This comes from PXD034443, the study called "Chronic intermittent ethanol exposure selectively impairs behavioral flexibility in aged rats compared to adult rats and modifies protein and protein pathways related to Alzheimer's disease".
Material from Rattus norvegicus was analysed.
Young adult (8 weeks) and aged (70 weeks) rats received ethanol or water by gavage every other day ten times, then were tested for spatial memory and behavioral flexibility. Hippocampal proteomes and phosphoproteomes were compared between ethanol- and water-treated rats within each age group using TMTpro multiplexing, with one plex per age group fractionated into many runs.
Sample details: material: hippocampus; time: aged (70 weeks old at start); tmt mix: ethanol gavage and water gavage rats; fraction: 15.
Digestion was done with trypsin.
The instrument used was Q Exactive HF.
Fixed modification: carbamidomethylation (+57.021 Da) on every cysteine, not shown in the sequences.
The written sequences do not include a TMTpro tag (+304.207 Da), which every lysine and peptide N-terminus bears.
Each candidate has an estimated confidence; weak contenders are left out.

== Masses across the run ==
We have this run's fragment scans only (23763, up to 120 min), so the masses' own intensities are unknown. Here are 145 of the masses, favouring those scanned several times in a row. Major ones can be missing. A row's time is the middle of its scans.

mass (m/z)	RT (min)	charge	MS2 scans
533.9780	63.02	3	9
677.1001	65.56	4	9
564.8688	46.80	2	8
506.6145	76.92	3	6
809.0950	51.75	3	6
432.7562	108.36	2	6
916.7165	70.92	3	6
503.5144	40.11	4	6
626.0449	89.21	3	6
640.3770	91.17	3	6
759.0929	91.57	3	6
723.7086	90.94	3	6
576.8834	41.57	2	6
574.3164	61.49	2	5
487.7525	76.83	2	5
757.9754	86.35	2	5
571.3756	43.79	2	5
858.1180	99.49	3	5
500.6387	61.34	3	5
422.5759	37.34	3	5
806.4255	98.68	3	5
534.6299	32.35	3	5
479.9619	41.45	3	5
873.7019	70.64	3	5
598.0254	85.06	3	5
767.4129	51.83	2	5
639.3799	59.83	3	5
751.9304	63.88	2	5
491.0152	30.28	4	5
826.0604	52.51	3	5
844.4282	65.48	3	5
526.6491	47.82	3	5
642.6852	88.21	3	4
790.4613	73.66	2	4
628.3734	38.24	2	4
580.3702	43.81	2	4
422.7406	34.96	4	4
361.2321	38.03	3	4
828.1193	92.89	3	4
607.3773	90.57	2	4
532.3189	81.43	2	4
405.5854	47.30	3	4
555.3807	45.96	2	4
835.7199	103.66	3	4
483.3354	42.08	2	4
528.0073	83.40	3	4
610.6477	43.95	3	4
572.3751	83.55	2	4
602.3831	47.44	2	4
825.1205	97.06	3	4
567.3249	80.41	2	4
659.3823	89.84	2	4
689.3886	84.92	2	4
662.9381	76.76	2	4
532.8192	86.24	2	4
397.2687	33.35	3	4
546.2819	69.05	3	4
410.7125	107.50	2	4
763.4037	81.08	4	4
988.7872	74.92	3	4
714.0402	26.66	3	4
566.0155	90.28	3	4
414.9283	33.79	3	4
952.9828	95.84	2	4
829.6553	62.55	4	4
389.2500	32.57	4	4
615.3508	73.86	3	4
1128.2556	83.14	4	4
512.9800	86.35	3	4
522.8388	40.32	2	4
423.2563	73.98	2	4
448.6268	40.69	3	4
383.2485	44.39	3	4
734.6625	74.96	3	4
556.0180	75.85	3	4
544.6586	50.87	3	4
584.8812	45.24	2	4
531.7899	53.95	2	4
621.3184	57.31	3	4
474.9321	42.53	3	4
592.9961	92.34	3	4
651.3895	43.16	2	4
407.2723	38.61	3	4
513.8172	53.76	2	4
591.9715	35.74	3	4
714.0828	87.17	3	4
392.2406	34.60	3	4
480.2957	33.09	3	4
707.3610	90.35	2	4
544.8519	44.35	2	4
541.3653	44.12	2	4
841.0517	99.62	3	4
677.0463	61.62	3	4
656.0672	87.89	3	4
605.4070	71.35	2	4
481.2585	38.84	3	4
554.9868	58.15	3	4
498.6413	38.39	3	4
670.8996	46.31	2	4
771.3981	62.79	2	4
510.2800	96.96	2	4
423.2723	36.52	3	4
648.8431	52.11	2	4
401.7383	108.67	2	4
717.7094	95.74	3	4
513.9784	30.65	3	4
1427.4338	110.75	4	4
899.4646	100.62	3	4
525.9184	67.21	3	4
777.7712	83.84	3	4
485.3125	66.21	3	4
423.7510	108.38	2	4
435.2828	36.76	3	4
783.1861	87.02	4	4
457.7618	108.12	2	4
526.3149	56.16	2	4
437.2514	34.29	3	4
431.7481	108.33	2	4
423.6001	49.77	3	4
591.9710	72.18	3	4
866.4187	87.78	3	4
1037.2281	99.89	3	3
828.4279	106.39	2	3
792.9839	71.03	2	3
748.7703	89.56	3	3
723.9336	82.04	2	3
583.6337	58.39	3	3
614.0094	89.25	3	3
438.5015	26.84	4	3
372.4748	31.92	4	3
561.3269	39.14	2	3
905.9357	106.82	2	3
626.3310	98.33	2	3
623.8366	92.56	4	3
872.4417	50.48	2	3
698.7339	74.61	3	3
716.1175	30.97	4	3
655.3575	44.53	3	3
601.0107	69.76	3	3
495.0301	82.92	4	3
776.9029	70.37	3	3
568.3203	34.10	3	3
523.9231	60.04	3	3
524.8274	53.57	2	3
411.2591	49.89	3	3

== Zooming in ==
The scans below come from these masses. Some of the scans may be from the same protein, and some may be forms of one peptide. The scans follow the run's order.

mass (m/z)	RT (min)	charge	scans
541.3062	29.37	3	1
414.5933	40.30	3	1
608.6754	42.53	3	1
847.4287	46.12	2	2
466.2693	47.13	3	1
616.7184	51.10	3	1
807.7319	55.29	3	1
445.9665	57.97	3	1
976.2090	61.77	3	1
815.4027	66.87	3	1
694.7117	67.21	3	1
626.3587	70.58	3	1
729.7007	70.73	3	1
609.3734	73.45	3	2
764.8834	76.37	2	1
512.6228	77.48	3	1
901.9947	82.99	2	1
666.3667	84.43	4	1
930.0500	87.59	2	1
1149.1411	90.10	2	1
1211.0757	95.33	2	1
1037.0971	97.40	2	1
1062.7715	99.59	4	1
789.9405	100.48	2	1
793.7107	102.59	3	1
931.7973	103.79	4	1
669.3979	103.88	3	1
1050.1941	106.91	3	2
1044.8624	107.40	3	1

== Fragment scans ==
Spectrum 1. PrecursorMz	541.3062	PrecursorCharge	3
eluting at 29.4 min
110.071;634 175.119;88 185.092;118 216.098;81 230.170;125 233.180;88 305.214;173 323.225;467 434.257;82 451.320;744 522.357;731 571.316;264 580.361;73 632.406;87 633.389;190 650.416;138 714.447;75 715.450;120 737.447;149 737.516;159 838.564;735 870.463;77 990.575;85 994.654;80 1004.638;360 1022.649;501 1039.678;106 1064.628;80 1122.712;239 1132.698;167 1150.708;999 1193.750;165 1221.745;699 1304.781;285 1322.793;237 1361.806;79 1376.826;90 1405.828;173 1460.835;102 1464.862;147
Top hit: EHLEGATEK, probability 99%
Peak labels:
110.07 immonium H
305.21 tag ion
434.26 b1
451.32 y1
571.32 b2
580.36 y2
870.46 b5

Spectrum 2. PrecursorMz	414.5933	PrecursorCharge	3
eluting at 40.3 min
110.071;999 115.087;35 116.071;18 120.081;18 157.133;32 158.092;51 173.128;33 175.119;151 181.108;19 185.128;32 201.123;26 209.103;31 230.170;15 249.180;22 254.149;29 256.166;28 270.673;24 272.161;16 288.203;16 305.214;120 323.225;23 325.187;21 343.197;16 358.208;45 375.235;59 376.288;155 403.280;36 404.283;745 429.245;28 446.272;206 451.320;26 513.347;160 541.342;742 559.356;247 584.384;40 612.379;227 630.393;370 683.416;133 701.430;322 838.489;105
Top hit: VHAALASLR, probability 99%
Peak labels:
110.07 immonium H
157.13 internal AL-CO
158.09 y1-NH3
173.13 internal SL-CO
175.12 y1
181.11 internal HA-CO
185.13 internal AL
201.12 internal SL
209.10 internal HA
254.15 internal LAS-H2O
256.17 internal AAL
272.16 internal LAS
288.20 y2
305.21 tag ion
343.20 internal ALAS
358.21 y3-NH3
375.24 y3
376.29 a1
404.28 b1
429.25 y4-NH3
446.27 y4
513.35 a2
541.34 b2
559.36 y5
584.38 a3
612.38 b3
630.39 y6
683.42 b4
701.43 y7
838.49 y8

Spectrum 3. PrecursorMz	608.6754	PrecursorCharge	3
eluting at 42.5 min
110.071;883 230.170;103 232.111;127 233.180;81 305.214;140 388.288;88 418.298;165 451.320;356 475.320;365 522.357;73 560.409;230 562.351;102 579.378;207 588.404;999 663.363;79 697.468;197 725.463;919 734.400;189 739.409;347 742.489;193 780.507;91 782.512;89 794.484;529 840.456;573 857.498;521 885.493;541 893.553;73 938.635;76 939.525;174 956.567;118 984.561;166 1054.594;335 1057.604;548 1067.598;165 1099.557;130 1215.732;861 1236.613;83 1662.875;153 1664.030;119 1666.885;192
Top hit: LGIHCVTCQK, probability 99%
Peak labels:
110.07 immonium H
305.21 tag ion
418.30 b1
451.32 y1
475.32 b2
560.41 a3
562.35 y2-NH3
579.38 y2
588.40 b3
697.47 a4
725.46 b4
739.41 y3
840.46 y4
857.50 a5
885.49 b5
939.53 y5
956.57 a6
984.56 b6
1067.60 b7-H2O
1099.56 y6
1236.61 y7

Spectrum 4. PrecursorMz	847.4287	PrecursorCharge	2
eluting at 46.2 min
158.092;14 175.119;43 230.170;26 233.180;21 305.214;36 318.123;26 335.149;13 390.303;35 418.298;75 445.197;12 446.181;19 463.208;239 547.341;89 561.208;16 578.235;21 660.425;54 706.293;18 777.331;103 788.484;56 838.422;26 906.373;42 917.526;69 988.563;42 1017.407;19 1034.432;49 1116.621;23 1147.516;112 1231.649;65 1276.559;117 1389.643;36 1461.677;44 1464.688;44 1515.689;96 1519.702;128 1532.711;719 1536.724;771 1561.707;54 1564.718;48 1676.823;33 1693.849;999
Top hit: LELQEAQDQCR, probability 99%
Peak labels:
158.09 y1-NH3
175.12 y1
305.21 tag ion
318.12 y2-NH3
335.15 y2
390.30 a1
418.30 b1
445.20 y3-H2O
446.18 y3-NH3
463.21 y3
547.34 b2
561.21 y4-NH3
578.24 y4
660.43 b3
706.29 y5
777.33 y6
788.48 b4
838.42 parent-H2O^2+
906.37 y7
917.53 b5
988.56 b6
1017.41 y8-NH3
1034.43 y8
1116.62 b7
1147.52 y9
1231.65 b8
1276.56 y10
1693.85 parent

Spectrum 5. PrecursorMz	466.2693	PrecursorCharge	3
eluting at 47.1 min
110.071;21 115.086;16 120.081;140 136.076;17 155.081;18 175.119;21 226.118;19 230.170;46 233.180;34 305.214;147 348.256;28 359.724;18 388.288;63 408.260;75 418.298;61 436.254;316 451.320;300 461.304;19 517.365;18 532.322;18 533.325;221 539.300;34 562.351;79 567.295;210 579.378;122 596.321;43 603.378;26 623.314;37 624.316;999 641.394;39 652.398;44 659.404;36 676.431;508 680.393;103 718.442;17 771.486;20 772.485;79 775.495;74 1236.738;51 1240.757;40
Top hit: MMGPPQK, probability 99%
Peak labels:
155.08 internal GP
226.12 internal PQ
305.21 tag ion
408.26 a1
436.25 b1
451.32 y1
539.30 a2
562.35 y2-NH3
567.30 b2
579.38 y2
596.32 a3
624.32 b3
659.40 y3-NH3
676.43 y3

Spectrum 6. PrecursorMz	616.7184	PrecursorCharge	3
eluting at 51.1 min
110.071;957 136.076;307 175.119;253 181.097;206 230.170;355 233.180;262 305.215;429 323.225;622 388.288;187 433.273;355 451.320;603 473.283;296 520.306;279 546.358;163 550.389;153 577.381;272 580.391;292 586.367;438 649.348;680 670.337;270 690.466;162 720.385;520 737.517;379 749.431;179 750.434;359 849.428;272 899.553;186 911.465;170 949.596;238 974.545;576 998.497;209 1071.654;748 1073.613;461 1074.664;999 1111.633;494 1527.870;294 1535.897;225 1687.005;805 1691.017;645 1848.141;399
Top hit: KPDFTTVK, probability 90%
Peak labels:
305.22 tag ion
451.32 y1
550.39 y2
737.52 b1
899.55 y5
949.60 b3
1111.63 y7
1848.14 parent

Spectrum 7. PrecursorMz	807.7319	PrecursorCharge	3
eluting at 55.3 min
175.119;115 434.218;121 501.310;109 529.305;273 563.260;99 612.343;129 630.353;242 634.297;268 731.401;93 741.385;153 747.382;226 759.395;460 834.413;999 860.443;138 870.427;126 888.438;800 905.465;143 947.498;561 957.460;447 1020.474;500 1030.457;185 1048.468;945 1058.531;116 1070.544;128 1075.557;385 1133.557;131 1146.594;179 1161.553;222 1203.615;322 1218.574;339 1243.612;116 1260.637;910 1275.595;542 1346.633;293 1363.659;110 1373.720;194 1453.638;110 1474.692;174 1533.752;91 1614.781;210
Top hit: SHTEECLGGAQISLAEVCR, probability 98%
Peak labels:
175.12 y1
434.22 y3
501.31 a2
529.31 b2
563.26 y4
612.34 b3-H2O
630.35 b3
634.30 y5
731.40 a4
741.39 b4-H2O
747.38 y6
759.40 b4
834.41 y7
860.44 a5
870.43 b5-H2O
888.44 b5
947.50 y8
1020.47 a6
1030.46 b6-H2O
1048.47 b6
1058.53 y9-NH3
1075.56 y9
1133.56 a7
1146.59 y10
1161.55 b7
1203.62 y11
1218.57 b8
1243.61 y12-NH3
1260.64 y12
1275.60 b9
1346.63 b10
1373.72 y13
1474.69 b11
1533.75 y14

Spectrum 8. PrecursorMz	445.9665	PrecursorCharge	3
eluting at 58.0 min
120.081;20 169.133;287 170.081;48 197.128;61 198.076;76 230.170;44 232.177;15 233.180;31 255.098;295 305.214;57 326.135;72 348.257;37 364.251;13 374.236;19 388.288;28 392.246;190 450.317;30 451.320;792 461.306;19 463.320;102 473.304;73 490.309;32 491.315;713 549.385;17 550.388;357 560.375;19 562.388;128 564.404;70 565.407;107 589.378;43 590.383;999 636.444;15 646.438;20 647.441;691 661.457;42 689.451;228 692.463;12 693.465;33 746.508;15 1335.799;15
Top hit: SVVVPVK, probability 99%
Peak labels:
169.13 internal VP-CO
197.13 internal VP
305.21 tag ion
364.25 a1
392.25 b1
451.32 y1
463.32 a2
473.30 b2-H2O
491.32 b2
550.39 y2
562.39 a3
590.38 b3
647.44 y3
661.46 a4
689.45 b4
746.51 y4

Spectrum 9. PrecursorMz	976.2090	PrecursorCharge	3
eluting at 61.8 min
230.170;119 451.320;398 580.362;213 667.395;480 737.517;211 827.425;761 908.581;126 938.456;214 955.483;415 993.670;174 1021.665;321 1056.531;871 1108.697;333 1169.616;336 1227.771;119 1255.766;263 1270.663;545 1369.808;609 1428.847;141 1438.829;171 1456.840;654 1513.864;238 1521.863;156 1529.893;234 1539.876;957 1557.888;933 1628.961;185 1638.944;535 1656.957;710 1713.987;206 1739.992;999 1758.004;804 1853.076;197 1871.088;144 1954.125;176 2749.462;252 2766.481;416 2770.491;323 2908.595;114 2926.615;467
Top hit: KGGGISFNSTVTLTQCSEK, probability 99%
Peak labels:
451.32 y1
580.36 y2
667.40 y3
737.52 b1
827.43 y4
908.58 b4
938.46 y5-NH3
955.48 y5
993.67 a5
1021.67 b5
1056.53 y6
1108.70 b6
1169.62 y7
1227.77 a7
1255.77 b7
1270.66 y8
1369.81 b8
1428.85 a9
1438.83 b9-H2O
1456.84 b9
1529.89 a10
1539.88 b10-H2O
1557.89 b10
1628.96 a11
1638.94 b11-H2O
1656.96 b11
1739.99 b12-H2O
1758.00 b12
1853.08 b13-H2O
1871.09 b13
1954.13 b14-H2O
2926.62 parent

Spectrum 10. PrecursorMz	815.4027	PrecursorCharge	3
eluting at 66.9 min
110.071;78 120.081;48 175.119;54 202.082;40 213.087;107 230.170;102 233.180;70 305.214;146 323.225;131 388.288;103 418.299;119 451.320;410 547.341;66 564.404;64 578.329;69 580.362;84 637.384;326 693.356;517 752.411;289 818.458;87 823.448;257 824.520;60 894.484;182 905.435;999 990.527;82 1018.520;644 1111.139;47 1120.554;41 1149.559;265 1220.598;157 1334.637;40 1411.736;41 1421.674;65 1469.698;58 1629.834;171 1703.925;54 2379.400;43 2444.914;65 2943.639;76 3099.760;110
Top hit: LCDPDIMANSEAADGEK, probability 99%
Peak labels:
202.08 internal NS
213.09 internal DP
305.21 tag ion
418.30 b1
451.32 y1
578.33 b2
580.36 y2
637.38 y3
693.36 b3
752.41 y4
823.45 y5
894.48 y6
905.44 b5
990.53 a6
1018.52 b6
1149.56 b7
1220.60 b8
1334.64 b9
1421.67 b10

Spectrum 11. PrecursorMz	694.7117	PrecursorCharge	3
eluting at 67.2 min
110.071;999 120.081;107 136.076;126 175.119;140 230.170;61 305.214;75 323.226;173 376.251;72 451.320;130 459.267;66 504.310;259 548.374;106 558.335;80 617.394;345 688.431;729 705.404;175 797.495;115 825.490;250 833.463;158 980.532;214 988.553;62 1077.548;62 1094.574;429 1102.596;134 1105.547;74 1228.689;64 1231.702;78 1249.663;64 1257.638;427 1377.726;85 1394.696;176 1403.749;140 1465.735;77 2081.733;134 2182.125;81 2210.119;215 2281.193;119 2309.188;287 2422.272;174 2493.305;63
Top hit: AQLAHYNFQFVVGQR, probability 99%
Peak labels:
110.07 immonium H
120.08 immonium F
136.08 immonium Y
175.12 y1
305.21 tag ion
376.25 b1
459.27 y4
504.31 b2
558.34 y5
617.39 b3
688.43 b4
705.40 y6
797.50 a5
825.49 b5
833.46 y7
980.53 y8
988.55 b6
1077.55 y9-NH3
1094.57 y9
1102.60 b7
1249.66 b8
1257.64 y10
1377.73 b9
1394.70 y11
1465.74 y12

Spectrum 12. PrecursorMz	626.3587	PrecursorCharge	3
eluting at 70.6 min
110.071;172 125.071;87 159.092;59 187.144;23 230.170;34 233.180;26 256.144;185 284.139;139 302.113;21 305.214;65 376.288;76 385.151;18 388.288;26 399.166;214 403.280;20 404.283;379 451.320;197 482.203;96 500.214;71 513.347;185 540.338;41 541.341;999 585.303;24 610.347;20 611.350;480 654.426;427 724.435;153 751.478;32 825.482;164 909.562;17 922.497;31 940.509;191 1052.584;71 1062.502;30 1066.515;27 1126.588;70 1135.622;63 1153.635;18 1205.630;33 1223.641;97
Top hit: VHIPWDTLCK, probability 99%
Peak labels:
110.07 immonium H
159.09 immonium W
256.14 internal PW-CO
284.14 internal PW
302.11 internal WD
305.21 tag ion
376.29 a1
399.17 internal PWD
404.28 b1
451.32 y1
500.21 internal PWDT
513.35 a2
541.34 b2
611.35 y2
654.43 b3
724.44 y3
751.48 b4
825.48 y4
922.50 y5-H2O
940.51 y5
1052.58 b6
1126.59 y6
1135.62 b7-H2O
1153.64 b7
1205.63 y7-H2O
1223.64 y7

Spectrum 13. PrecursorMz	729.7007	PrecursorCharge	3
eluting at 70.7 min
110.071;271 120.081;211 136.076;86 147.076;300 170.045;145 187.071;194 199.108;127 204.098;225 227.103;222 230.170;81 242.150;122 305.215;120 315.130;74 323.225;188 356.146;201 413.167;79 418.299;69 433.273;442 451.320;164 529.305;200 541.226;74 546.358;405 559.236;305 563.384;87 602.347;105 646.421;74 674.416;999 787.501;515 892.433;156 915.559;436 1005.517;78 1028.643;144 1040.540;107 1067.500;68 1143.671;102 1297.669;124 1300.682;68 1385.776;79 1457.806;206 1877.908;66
Top hit: QLQIQIDNQNEPEEGQ, probability 99%
Peak labels:
147.08 y1
187.07 y2-NH3
199.11 internal EP-CO
204.10 y2
227.10 internal EP
242.15 internal LQ
305.22 tag ion
315.13 y3-H2O
356.15 internal EPE
413.17 internal PEEG
433.27 b1
541.23 y5-H2O
546.36 b2
559.24 y5
646.42 a3
674.42 b3
787.50 b4
915.56 b5
1028.64 b6
1143.67 b7
1385.78 b9

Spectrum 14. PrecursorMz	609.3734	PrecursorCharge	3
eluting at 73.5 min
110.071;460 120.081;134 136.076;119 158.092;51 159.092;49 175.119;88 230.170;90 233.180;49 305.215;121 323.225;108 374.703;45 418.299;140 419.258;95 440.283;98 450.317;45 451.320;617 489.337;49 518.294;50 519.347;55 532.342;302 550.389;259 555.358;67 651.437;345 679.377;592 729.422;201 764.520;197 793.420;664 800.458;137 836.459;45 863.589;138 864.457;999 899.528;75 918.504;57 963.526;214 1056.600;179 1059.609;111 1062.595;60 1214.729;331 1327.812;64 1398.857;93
Top hit: NLM[Oxidation]NAVVLTVK, probability 99%
Peak labels:
305.22 tag ion
419.26 b1
451.32 y1
532.34 b2
550.39 y2
651.44 y3
679.38 b3
729.42 b4-CH4SO
764.52 y4
793.42 b4
800.46 b5-CH4SO
836.46 a5
863.59 y5
864.46 b5
899.53 b6-CH4SO
963.53 b6
1062.60 b7

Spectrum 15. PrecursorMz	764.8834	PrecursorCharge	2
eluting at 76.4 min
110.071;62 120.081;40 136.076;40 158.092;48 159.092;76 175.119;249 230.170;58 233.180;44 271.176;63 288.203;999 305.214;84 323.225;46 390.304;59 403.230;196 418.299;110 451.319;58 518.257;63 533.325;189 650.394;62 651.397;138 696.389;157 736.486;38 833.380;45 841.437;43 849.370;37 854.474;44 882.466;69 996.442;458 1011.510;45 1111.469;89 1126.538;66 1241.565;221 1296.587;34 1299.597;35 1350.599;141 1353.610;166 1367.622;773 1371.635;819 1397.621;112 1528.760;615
Top hit: LDYWEDDLR, probability 99%
Peak labels:
136.08 immonium Y
158.09 y1-NH3
159.09 immonium W
175.12 y1
271.18 y2-NH3
288.20 y2
305.21 tag ion
390.30 a1
403.23 y3
418.30 b1
518.26 y4
533.33 b2
696.39 b3
833.38 y6
854.47 a4
882.47 b4
996.44 y7
1011.51 b5
1111.47 y8
1126.54 b6
1241.57 b7
1528.76 parent

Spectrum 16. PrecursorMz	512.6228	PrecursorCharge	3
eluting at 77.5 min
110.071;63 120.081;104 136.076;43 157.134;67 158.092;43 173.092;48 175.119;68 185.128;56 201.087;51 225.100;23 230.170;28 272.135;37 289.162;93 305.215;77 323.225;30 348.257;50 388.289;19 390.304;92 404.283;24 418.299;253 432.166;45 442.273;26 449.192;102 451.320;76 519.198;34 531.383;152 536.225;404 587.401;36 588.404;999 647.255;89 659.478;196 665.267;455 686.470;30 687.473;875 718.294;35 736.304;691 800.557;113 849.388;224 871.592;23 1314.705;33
Top hit: LLGVLAESCGGR, probability 99%
Peak labels:
157.13 internal LA-CO
158.09 y1-NH3
173.09 internal AE-CO
175.12 y1
185.13 internal LA
201.09 internal AE
225.10 y4^2+
272.14 y3-NH3
289.16 y3
305.22 tag ion
390.30 a1
418.30 b1
432.17 y4-NH3
449.19 y4
519.20 y5-NH3
531.38 b2
536.23 y5
588.40 b3
647.26 y6-H2O
659.48 a4
665.27 y6
687.47 b4
718.29 y7-H2O
736.30 y7
800.56 b5
849.39 y8
871.59 b6

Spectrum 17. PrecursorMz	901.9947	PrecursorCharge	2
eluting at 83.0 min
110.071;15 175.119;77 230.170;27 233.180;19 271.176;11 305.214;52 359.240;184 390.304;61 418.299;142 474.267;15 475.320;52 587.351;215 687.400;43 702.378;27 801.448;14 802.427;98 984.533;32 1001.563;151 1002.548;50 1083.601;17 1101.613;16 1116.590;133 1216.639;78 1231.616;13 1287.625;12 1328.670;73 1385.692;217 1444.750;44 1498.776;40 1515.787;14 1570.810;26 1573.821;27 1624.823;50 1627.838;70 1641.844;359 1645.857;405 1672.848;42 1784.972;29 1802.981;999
Top hit: LGPDDVTVDIDAIR, probability 99%
Peak labels:
175.12 y1
271.18 y2-NH3
305.21 tag ion
359.24 y3
390.30 a1
418.30 b1
474.27 y4
475.32 b2
587.35 y5
687.40 b4
702.38 y6
801.45 y7
802.43 b5
984.53 b7-H2O
1001.56 y9
1002.55 b7
1083.60 b8-H2O
1101.61 b8
1116.59 y10
1216.64 b9
1231.62 y11
1328.67 y12
1385.69 y13
1444.75 b11
1515.79 b12
1802.98 parent

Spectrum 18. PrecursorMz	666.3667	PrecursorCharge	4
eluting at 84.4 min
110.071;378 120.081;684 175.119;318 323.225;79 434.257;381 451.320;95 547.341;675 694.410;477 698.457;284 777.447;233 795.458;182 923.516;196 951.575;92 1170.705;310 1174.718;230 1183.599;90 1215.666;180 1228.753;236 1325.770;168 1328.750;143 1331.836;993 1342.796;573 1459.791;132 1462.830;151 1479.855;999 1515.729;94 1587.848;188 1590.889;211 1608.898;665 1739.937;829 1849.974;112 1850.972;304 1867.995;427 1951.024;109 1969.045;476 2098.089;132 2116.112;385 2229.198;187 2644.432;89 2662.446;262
Top hit: EIFTQMEHNFLNRPVTLLR, probability 99%
Peak labels:
110.07 immonium H
120.08 immonium F
175.12 y1
434.26 b1
547.34 b2
694.41 b3
698.46 y6
777.45 b4-H2O
795.46 b4
923.52 b5
951.58 y8-NH3
1183.60 b7
1228.75 y10
1325.77 y11-NH3
1342.80 y11
1462.83 y12-NH3
1479.86 y12
1590.89 y13-H2O
1608.90 y13
1739.94 y14
1849.97 y15-H2O
1850.97 y15-NH3
1868.00 y15
1951.02 y16-H2O
1969.05 y16
2098.09 y17-H2O
2116.11 y17
2229.20 y18
2662.45 parent

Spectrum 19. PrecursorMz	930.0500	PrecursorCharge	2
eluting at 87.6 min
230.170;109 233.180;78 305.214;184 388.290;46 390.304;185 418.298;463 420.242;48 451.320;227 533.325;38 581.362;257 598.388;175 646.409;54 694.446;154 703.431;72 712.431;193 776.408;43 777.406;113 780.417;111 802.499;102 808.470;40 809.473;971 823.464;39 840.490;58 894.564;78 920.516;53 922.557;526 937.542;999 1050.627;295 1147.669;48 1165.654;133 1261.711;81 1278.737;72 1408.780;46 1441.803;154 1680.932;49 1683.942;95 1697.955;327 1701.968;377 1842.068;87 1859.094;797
Top hit: IYLDLPQNFK, probability 99%
Peak labels:
305.21 tag ion
390.30 a1
418.30 b1
451.32 y1
581.36 b2
598.39 y2
694.45 b3
712.43 y3
809.47 b4
823.46 y4-NH3
840.49 y4
894.56 a5
920.52 y5-NH3
922.56 b5
937.54 y5
1050.63 y6
1147.67 b7
1165.65 y7
1261.71 b8
1278.74 y8
1408.78 b9
1441.80 y9
1859.09 parent

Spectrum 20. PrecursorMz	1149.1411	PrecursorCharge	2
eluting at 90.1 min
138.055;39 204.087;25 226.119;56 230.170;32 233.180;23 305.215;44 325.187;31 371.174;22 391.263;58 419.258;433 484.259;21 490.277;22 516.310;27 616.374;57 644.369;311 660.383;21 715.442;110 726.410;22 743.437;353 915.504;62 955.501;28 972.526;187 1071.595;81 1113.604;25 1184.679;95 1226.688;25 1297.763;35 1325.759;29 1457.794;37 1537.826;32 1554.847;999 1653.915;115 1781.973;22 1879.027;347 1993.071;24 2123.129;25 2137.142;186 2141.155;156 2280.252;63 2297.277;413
Top hit: NPQVPCILVGPGTGIAPFR, probability 99%
Peak labels:
226.12 internal PQ
305.22 tag ion
325.19 internal PQV
371.17 internal PCI
391.26 a1
419.26 b1
484.26 internal PCIL
490.28 y4
516.31 b2
616.37 a3
644.37 b3
660.38 y6
715.44 a4
726.41 b4-NH3
743.44 b4
915.50 y9
955.50 y10-NH3
972.53 y10
1071.60 y11
1113.60 b7
1184.68 y12
1226.69 b8
1297.76 y13
1325.76 b9
1457.79 y14
1537.83 y15-NH3
1554.85 y15
1653.92 y16
1781.97 y17
2297.28 parent

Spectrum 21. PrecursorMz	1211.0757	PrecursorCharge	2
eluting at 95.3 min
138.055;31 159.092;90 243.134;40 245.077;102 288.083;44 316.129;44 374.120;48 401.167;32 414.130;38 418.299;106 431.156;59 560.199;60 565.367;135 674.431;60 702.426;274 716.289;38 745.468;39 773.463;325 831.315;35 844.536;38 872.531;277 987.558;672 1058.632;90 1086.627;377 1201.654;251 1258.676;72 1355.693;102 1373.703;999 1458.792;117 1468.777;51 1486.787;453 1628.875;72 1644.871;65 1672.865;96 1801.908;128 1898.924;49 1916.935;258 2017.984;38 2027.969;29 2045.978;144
Top hit: LFHAVDVN[Deamidated]GDIWEDEIED, probability 99%
Peak labels:
159.09 immonium W
243.13 internal EI
245.08 y2-H2O
288.08 internal N[Deamidated]GD
316.13 internal WE
374.12 internal EDE
401.17 internal N[Deamidated]GDI
418.30 b1
431.16 internal WED
560.20 internal WEDE
565.37 b2
674.43 a3
702.43 b3
745.47 a4
773.46 b4
844.54 a5
872.53 b5
987.56 b6
1058.63 a7
1086.63 b7
1201.65 b8
1258.68 b9
1355.69 b10-H2O
1373.70 b10
1458.79 a11
1468.78 b11-H2O
1486.79 b11
1644.87 a12
1672.87 b12
1801.91 b13
1898.92 b14-H2O
1916.94 b14
2017.98 a15
2027.97 b15-H2O
2045.98 b15

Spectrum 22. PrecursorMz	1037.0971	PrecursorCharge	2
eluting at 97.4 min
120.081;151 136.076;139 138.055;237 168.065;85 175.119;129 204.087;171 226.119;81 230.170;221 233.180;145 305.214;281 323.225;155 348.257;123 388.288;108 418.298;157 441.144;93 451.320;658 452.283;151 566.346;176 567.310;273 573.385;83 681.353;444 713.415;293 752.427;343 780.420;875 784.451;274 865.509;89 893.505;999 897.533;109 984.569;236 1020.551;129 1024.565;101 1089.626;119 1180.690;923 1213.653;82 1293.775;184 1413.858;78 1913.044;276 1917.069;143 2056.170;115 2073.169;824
Top hit: FDNVLPVSLAFDK, probability 99%
Peak labels:
120.08 immonium F
305.21 tag ion
451.32 y1
452.28 b1
566.35 y2
567.31 b2
681.35 b3
713.42 y3
752.43 a4
780.42 b4
784.45 y4
865.51 a5
893.51 b5
897.53 y5
984.57 y6
1089.63 b7
1180.69 y8
1293.78 y9

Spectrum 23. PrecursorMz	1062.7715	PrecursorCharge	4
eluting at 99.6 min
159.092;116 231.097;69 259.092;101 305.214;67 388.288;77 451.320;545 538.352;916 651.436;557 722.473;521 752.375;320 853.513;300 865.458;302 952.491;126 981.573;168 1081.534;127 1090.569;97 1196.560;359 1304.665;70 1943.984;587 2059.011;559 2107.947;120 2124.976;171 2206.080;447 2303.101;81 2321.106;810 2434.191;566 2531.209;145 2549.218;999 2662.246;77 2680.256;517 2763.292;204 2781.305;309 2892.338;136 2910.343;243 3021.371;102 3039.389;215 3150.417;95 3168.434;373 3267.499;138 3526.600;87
Top hit: GSSTDISEDWEKDFDLDMTEEEVQMALSK, probability 99%
Peak labels:
159.09 immonium W
231.10 internal TE
259.09 internal EE
305.21 tag ion
451.32 y1
538.35 y2
651.44 y3
722.47 y4
752.38 b5
853.51 y5
865.46 b6
952.49 b7
981.57 y6
1081.53 b8
1196.56 b9
1943.98 b12
2059.01 b13
2206.08 b14
2303.10 b15-H2O
2321.11 b15
2434.19 b16
2531.21 b17-H2O
2549.22 b17
2662.25 b18-H2O
2680.26 b18
2763.29 b19-H2O
2781.31 b19
2892.34 b20-H2O
2910.34 b20
3021.37 b21-H2O
3039.39 b21
3150.42 b22-H2O
3168.43 b22
3267.50 b23
3526.60 b25

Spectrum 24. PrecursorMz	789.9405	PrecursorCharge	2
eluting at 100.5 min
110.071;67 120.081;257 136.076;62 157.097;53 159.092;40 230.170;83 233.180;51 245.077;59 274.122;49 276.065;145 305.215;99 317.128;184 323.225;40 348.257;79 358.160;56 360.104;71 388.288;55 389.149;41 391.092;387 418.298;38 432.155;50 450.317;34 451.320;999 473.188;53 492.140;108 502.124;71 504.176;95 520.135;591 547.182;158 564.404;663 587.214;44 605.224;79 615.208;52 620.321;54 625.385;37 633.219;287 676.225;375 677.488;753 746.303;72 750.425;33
Top hit: no peptide assigned

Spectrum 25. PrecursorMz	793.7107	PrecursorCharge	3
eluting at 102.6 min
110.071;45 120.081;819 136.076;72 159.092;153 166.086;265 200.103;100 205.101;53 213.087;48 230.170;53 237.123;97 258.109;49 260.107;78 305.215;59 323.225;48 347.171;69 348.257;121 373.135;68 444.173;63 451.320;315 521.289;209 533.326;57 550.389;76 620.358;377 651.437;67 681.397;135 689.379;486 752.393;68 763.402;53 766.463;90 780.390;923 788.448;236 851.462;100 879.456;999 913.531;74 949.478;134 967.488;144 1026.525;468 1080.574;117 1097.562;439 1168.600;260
Top hit: TDVCVFAAQEDLETMQAF, probability 99%
Peak labels:
120.08 immonium F
166.09 y1
200.10 internal AQ
237.12 y2
258.11 internal QE
260.11 internal VC
305.22 tag ion
347.17 y3-H2O
373.14 internal QED
444.17 internal AQED
521.29 b2
620.36 b3
752.39 a4
780.39 b4
851.46 a5
879.46 b5
1026.53 b6
1097.56 b7
1168.60 b8

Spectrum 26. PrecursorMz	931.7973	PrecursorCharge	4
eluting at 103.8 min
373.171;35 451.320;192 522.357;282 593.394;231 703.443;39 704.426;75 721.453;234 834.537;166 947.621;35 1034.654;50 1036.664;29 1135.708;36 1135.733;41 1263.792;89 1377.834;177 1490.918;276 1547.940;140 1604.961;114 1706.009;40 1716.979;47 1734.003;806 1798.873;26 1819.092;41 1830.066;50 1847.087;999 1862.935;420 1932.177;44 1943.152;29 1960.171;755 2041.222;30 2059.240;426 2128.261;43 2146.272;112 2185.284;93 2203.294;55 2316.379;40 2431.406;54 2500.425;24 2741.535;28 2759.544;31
Top hit: VKAEVQNLGGELIVSGLDSATSLIQAAK, probability 99%
Peak labels:
373.17 internal SGLD
451.32 y1
522.36 y2
593.39 y3
703.44 y4-H2O
704.43 y4-NH3
721.45 y4
834.54 y5
947.62 y6
1034.65 y7
1036.66 b4
1135.71 y8
1135.73 b5
1263.79 b6
1377.83 b7
1490.92 b8
1547.94 b9
1604.96 b10
1706.01 a11
1716.98 b11-NH3
1734.00 b11
1819.09 a12
1830.07 b12-NH3
1847.09 b12
1932.18 a13
1943.15 b13-NH3
1960.17 b13
2041.22 b14-H2O
2059.24 b14
2128.26 b15-H2O
2146.27 b15
2185.28 b16-H2O
2203.29 b16
2316.38 b17
2431.41 b18
2500.43 b19-H2O
2759.54 b22-H2O

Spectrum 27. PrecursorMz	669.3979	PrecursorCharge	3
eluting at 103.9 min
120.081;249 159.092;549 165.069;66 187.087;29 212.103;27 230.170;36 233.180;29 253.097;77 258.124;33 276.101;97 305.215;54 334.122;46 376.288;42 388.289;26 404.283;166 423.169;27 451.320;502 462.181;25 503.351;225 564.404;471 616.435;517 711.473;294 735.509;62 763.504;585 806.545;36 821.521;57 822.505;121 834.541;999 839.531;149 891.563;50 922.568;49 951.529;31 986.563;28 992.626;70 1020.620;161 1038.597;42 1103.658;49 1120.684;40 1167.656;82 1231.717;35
Top hit: VVLFAWM[Oxidation]QFLK, probability 99%
Peak labels:
120.08 immonium F
159.09 immonium W
258.12 internal AW
276.10 internal M[Oxidation]Q
305.22 tag ion
334.12 internal WM[Oxidation]
376.29 a1
404.28 b1
423.17 internal M[Oxidation]QF
451.32 y1
462.18 internal WM[Oxidation]Q
503.35 b2
564.40 y2
616.44 b3
711.47 y3
735.51 a4
763.50 b4
806.55 a5
821.52 y4-H2O
822.51 y4-NH3
834.54 b5
839.53 y4
922.57 y5-CH4SO
986.56 y5
992.63 a6
1020.62 b6
1103.66 b7-CH4SO
1167.66 b7
1231.72 b8-CH4SO

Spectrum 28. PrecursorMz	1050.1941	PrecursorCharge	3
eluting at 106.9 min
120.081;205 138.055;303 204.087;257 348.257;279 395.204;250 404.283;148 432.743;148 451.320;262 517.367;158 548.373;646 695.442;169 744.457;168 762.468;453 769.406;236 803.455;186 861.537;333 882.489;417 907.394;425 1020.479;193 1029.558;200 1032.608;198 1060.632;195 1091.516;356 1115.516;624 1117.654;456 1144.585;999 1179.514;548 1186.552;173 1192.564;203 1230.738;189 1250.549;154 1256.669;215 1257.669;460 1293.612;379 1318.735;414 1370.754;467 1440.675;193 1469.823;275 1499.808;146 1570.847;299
Top hit: YAETLFDILVAGGMLAPGGTLADDM[Oxidation]MR, probability 55% / YAETLFDILVAGGMLAPGGTLADDMM[Oxidation]R, probability 35%
The doubt is over which residue is modified.
Peak labels under the best match:
120.08 immonium F
769.41 b4
882.49 b5
1029.56 b6
1115.52 y11-CH4SO
1144.59 b7
1179.51 y11
1186.55 y12-CH4SO
1250.55 y12
1257.67 b8
1370.75 b9
1469.82 b10

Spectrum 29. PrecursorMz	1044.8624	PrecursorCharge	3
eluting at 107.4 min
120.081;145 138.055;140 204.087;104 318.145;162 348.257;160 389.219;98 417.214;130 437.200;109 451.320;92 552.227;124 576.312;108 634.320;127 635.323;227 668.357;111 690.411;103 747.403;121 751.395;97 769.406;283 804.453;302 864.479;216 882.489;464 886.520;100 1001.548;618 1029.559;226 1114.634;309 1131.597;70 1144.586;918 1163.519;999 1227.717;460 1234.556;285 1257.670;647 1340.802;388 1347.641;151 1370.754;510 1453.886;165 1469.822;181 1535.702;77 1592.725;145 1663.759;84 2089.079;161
Top hit: YAETLFDILVAGGMLAPGGTLADDMMR, probability 99%
Peak labels:
120.08 immonium F
437.20 y3
552.23 y4
668.36 b3
751.40 b4-H2O
769.41 b4
864.48 b5-H2O
882.49 b5
1029.56 b6
1144.59 b7
1163.52 y11
1234.56 y12
1257.67 b8
1347.64 y13
1370.75 b9
1469.82 b10
1535.70 y15
1592.73 y16
1663.76 y17

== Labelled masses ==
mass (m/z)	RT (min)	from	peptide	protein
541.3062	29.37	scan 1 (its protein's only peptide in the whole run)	EHLEGATEK	Haus7 (rests on one peptide)
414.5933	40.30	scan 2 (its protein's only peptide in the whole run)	VHAALASLR	Ttc39c (rests on one peptide)
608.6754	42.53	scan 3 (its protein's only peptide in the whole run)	LGIHCVTCQK	Brsk2 (rests on one peptide)
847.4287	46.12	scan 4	LELQEAQDQCR	a variant or close relative of Clip2
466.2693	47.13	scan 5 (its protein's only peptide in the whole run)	MMGPPQK	Dgkg (rests on one peptide)
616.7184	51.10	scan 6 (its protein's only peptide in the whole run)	KPDFTTVK	Igdcc4 (rests on one peptide)
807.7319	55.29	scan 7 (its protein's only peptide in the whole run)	SHTEECLGGAQISLAEVCR	Wwc1 (rests on one peptide)
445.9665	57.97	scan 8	SVVVPVK	Nbea
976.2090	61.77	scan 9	KGGGISFNSTVTLTQCSEK	Drg2
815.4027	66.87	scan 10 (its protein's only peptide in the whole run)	LCDPDIMANSEAADGEK	Gcc1 (rests on one peptide)
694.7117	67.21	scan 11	AQLAHYNFQFVVGQR	Tars2
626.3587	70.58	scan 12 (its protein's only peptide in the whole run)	VHIPWDTLCK	Ano3 (rests on one peptide)
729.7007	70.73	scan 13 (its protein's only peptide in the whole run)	QLQIQIDNQNEPEEGQ	Gprasp2 (rests on one peptide)
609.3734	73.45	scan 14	NLM[Oxidation]NAVVLTVK	Ctnna2
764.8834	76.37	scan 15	LDYWEDDLR	Nbea
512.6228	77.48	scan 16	LLGVLAESCGGR	Tars2
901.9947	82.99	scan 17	LGPDDVTVDIDAIR	Ube3a
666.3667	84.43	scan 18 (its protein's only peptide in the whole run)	EIFTQMEHNFLNRPVTLLR	Cyp2j3 (rests on one peptide)
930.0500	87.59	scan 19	IYLDLPQNFK	Rnf14
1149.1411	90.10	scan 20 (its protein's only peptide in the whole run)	NPQVPCILVGPGTGIAPFR	Nos1 (rests on one peptide)
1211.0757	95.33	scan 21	LFHAVDVN[Deamidated]GDIWEDEIED	Rnf14
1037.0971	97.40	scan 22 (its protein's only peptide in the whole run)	FDNVLPVSLAFDK	Atg7 (rests on one peptide)
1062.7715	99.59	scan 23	GSSTDISEDWEKDFDLDMTEEEVQMALSK	Bsdc1
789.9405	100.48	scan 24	unknown	-
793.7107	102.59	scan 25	TDVCVFAAQEDLETMQAF	Bzw1
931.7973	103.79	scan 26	VKAEVQNLGGELIVSGLDSATSLIQAAK	Ctnna2
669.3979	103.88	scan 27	VVLFAWM[Oxidation]QFLK	Rnf14
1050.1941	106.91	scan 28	YAETLFDILVAGGMLAPGGTLADDM[Oxidation]MR (site uncertain)	Bzw1
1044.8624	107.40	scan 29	YAETLFDILVAGGMLAPGGTLADDMMR	Bzw1

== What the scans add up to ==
- Scans 8 and 15: 2 peptides of Neurobeachin (Nbea, A0A8I6AP41). These scans cover residues 1779-1785 and 2057-2065 of its 2956 residues.
- Scans 11 and 16: 2 peptides of Threonine--tRNA ligase, mitochondrial (Tars2, Q68FW7). These scans cover residues 600-611 and 665-679 of its 723 residues.
- Scans 14 and 26: 2 peptides of Catenin alpha-2 (Ctnna2, A0ABK0LEF9). These scans cover residues 808-846 of its 918 residues.
- Scans 19, 21 and 27: 3 peptides of E3 ubiquitin-protein ligase RNF14 (Rnf14, A6J3G1). These scans cover residues 38-47, 121-131 and 462-479 of its 479 residues.
- Scans 25, 28 and 29: 2 peptides of eIF5-mimic protein 2 (Bzw1, Q6P7P5). These scans cover residues 66-110 of its 419 residues.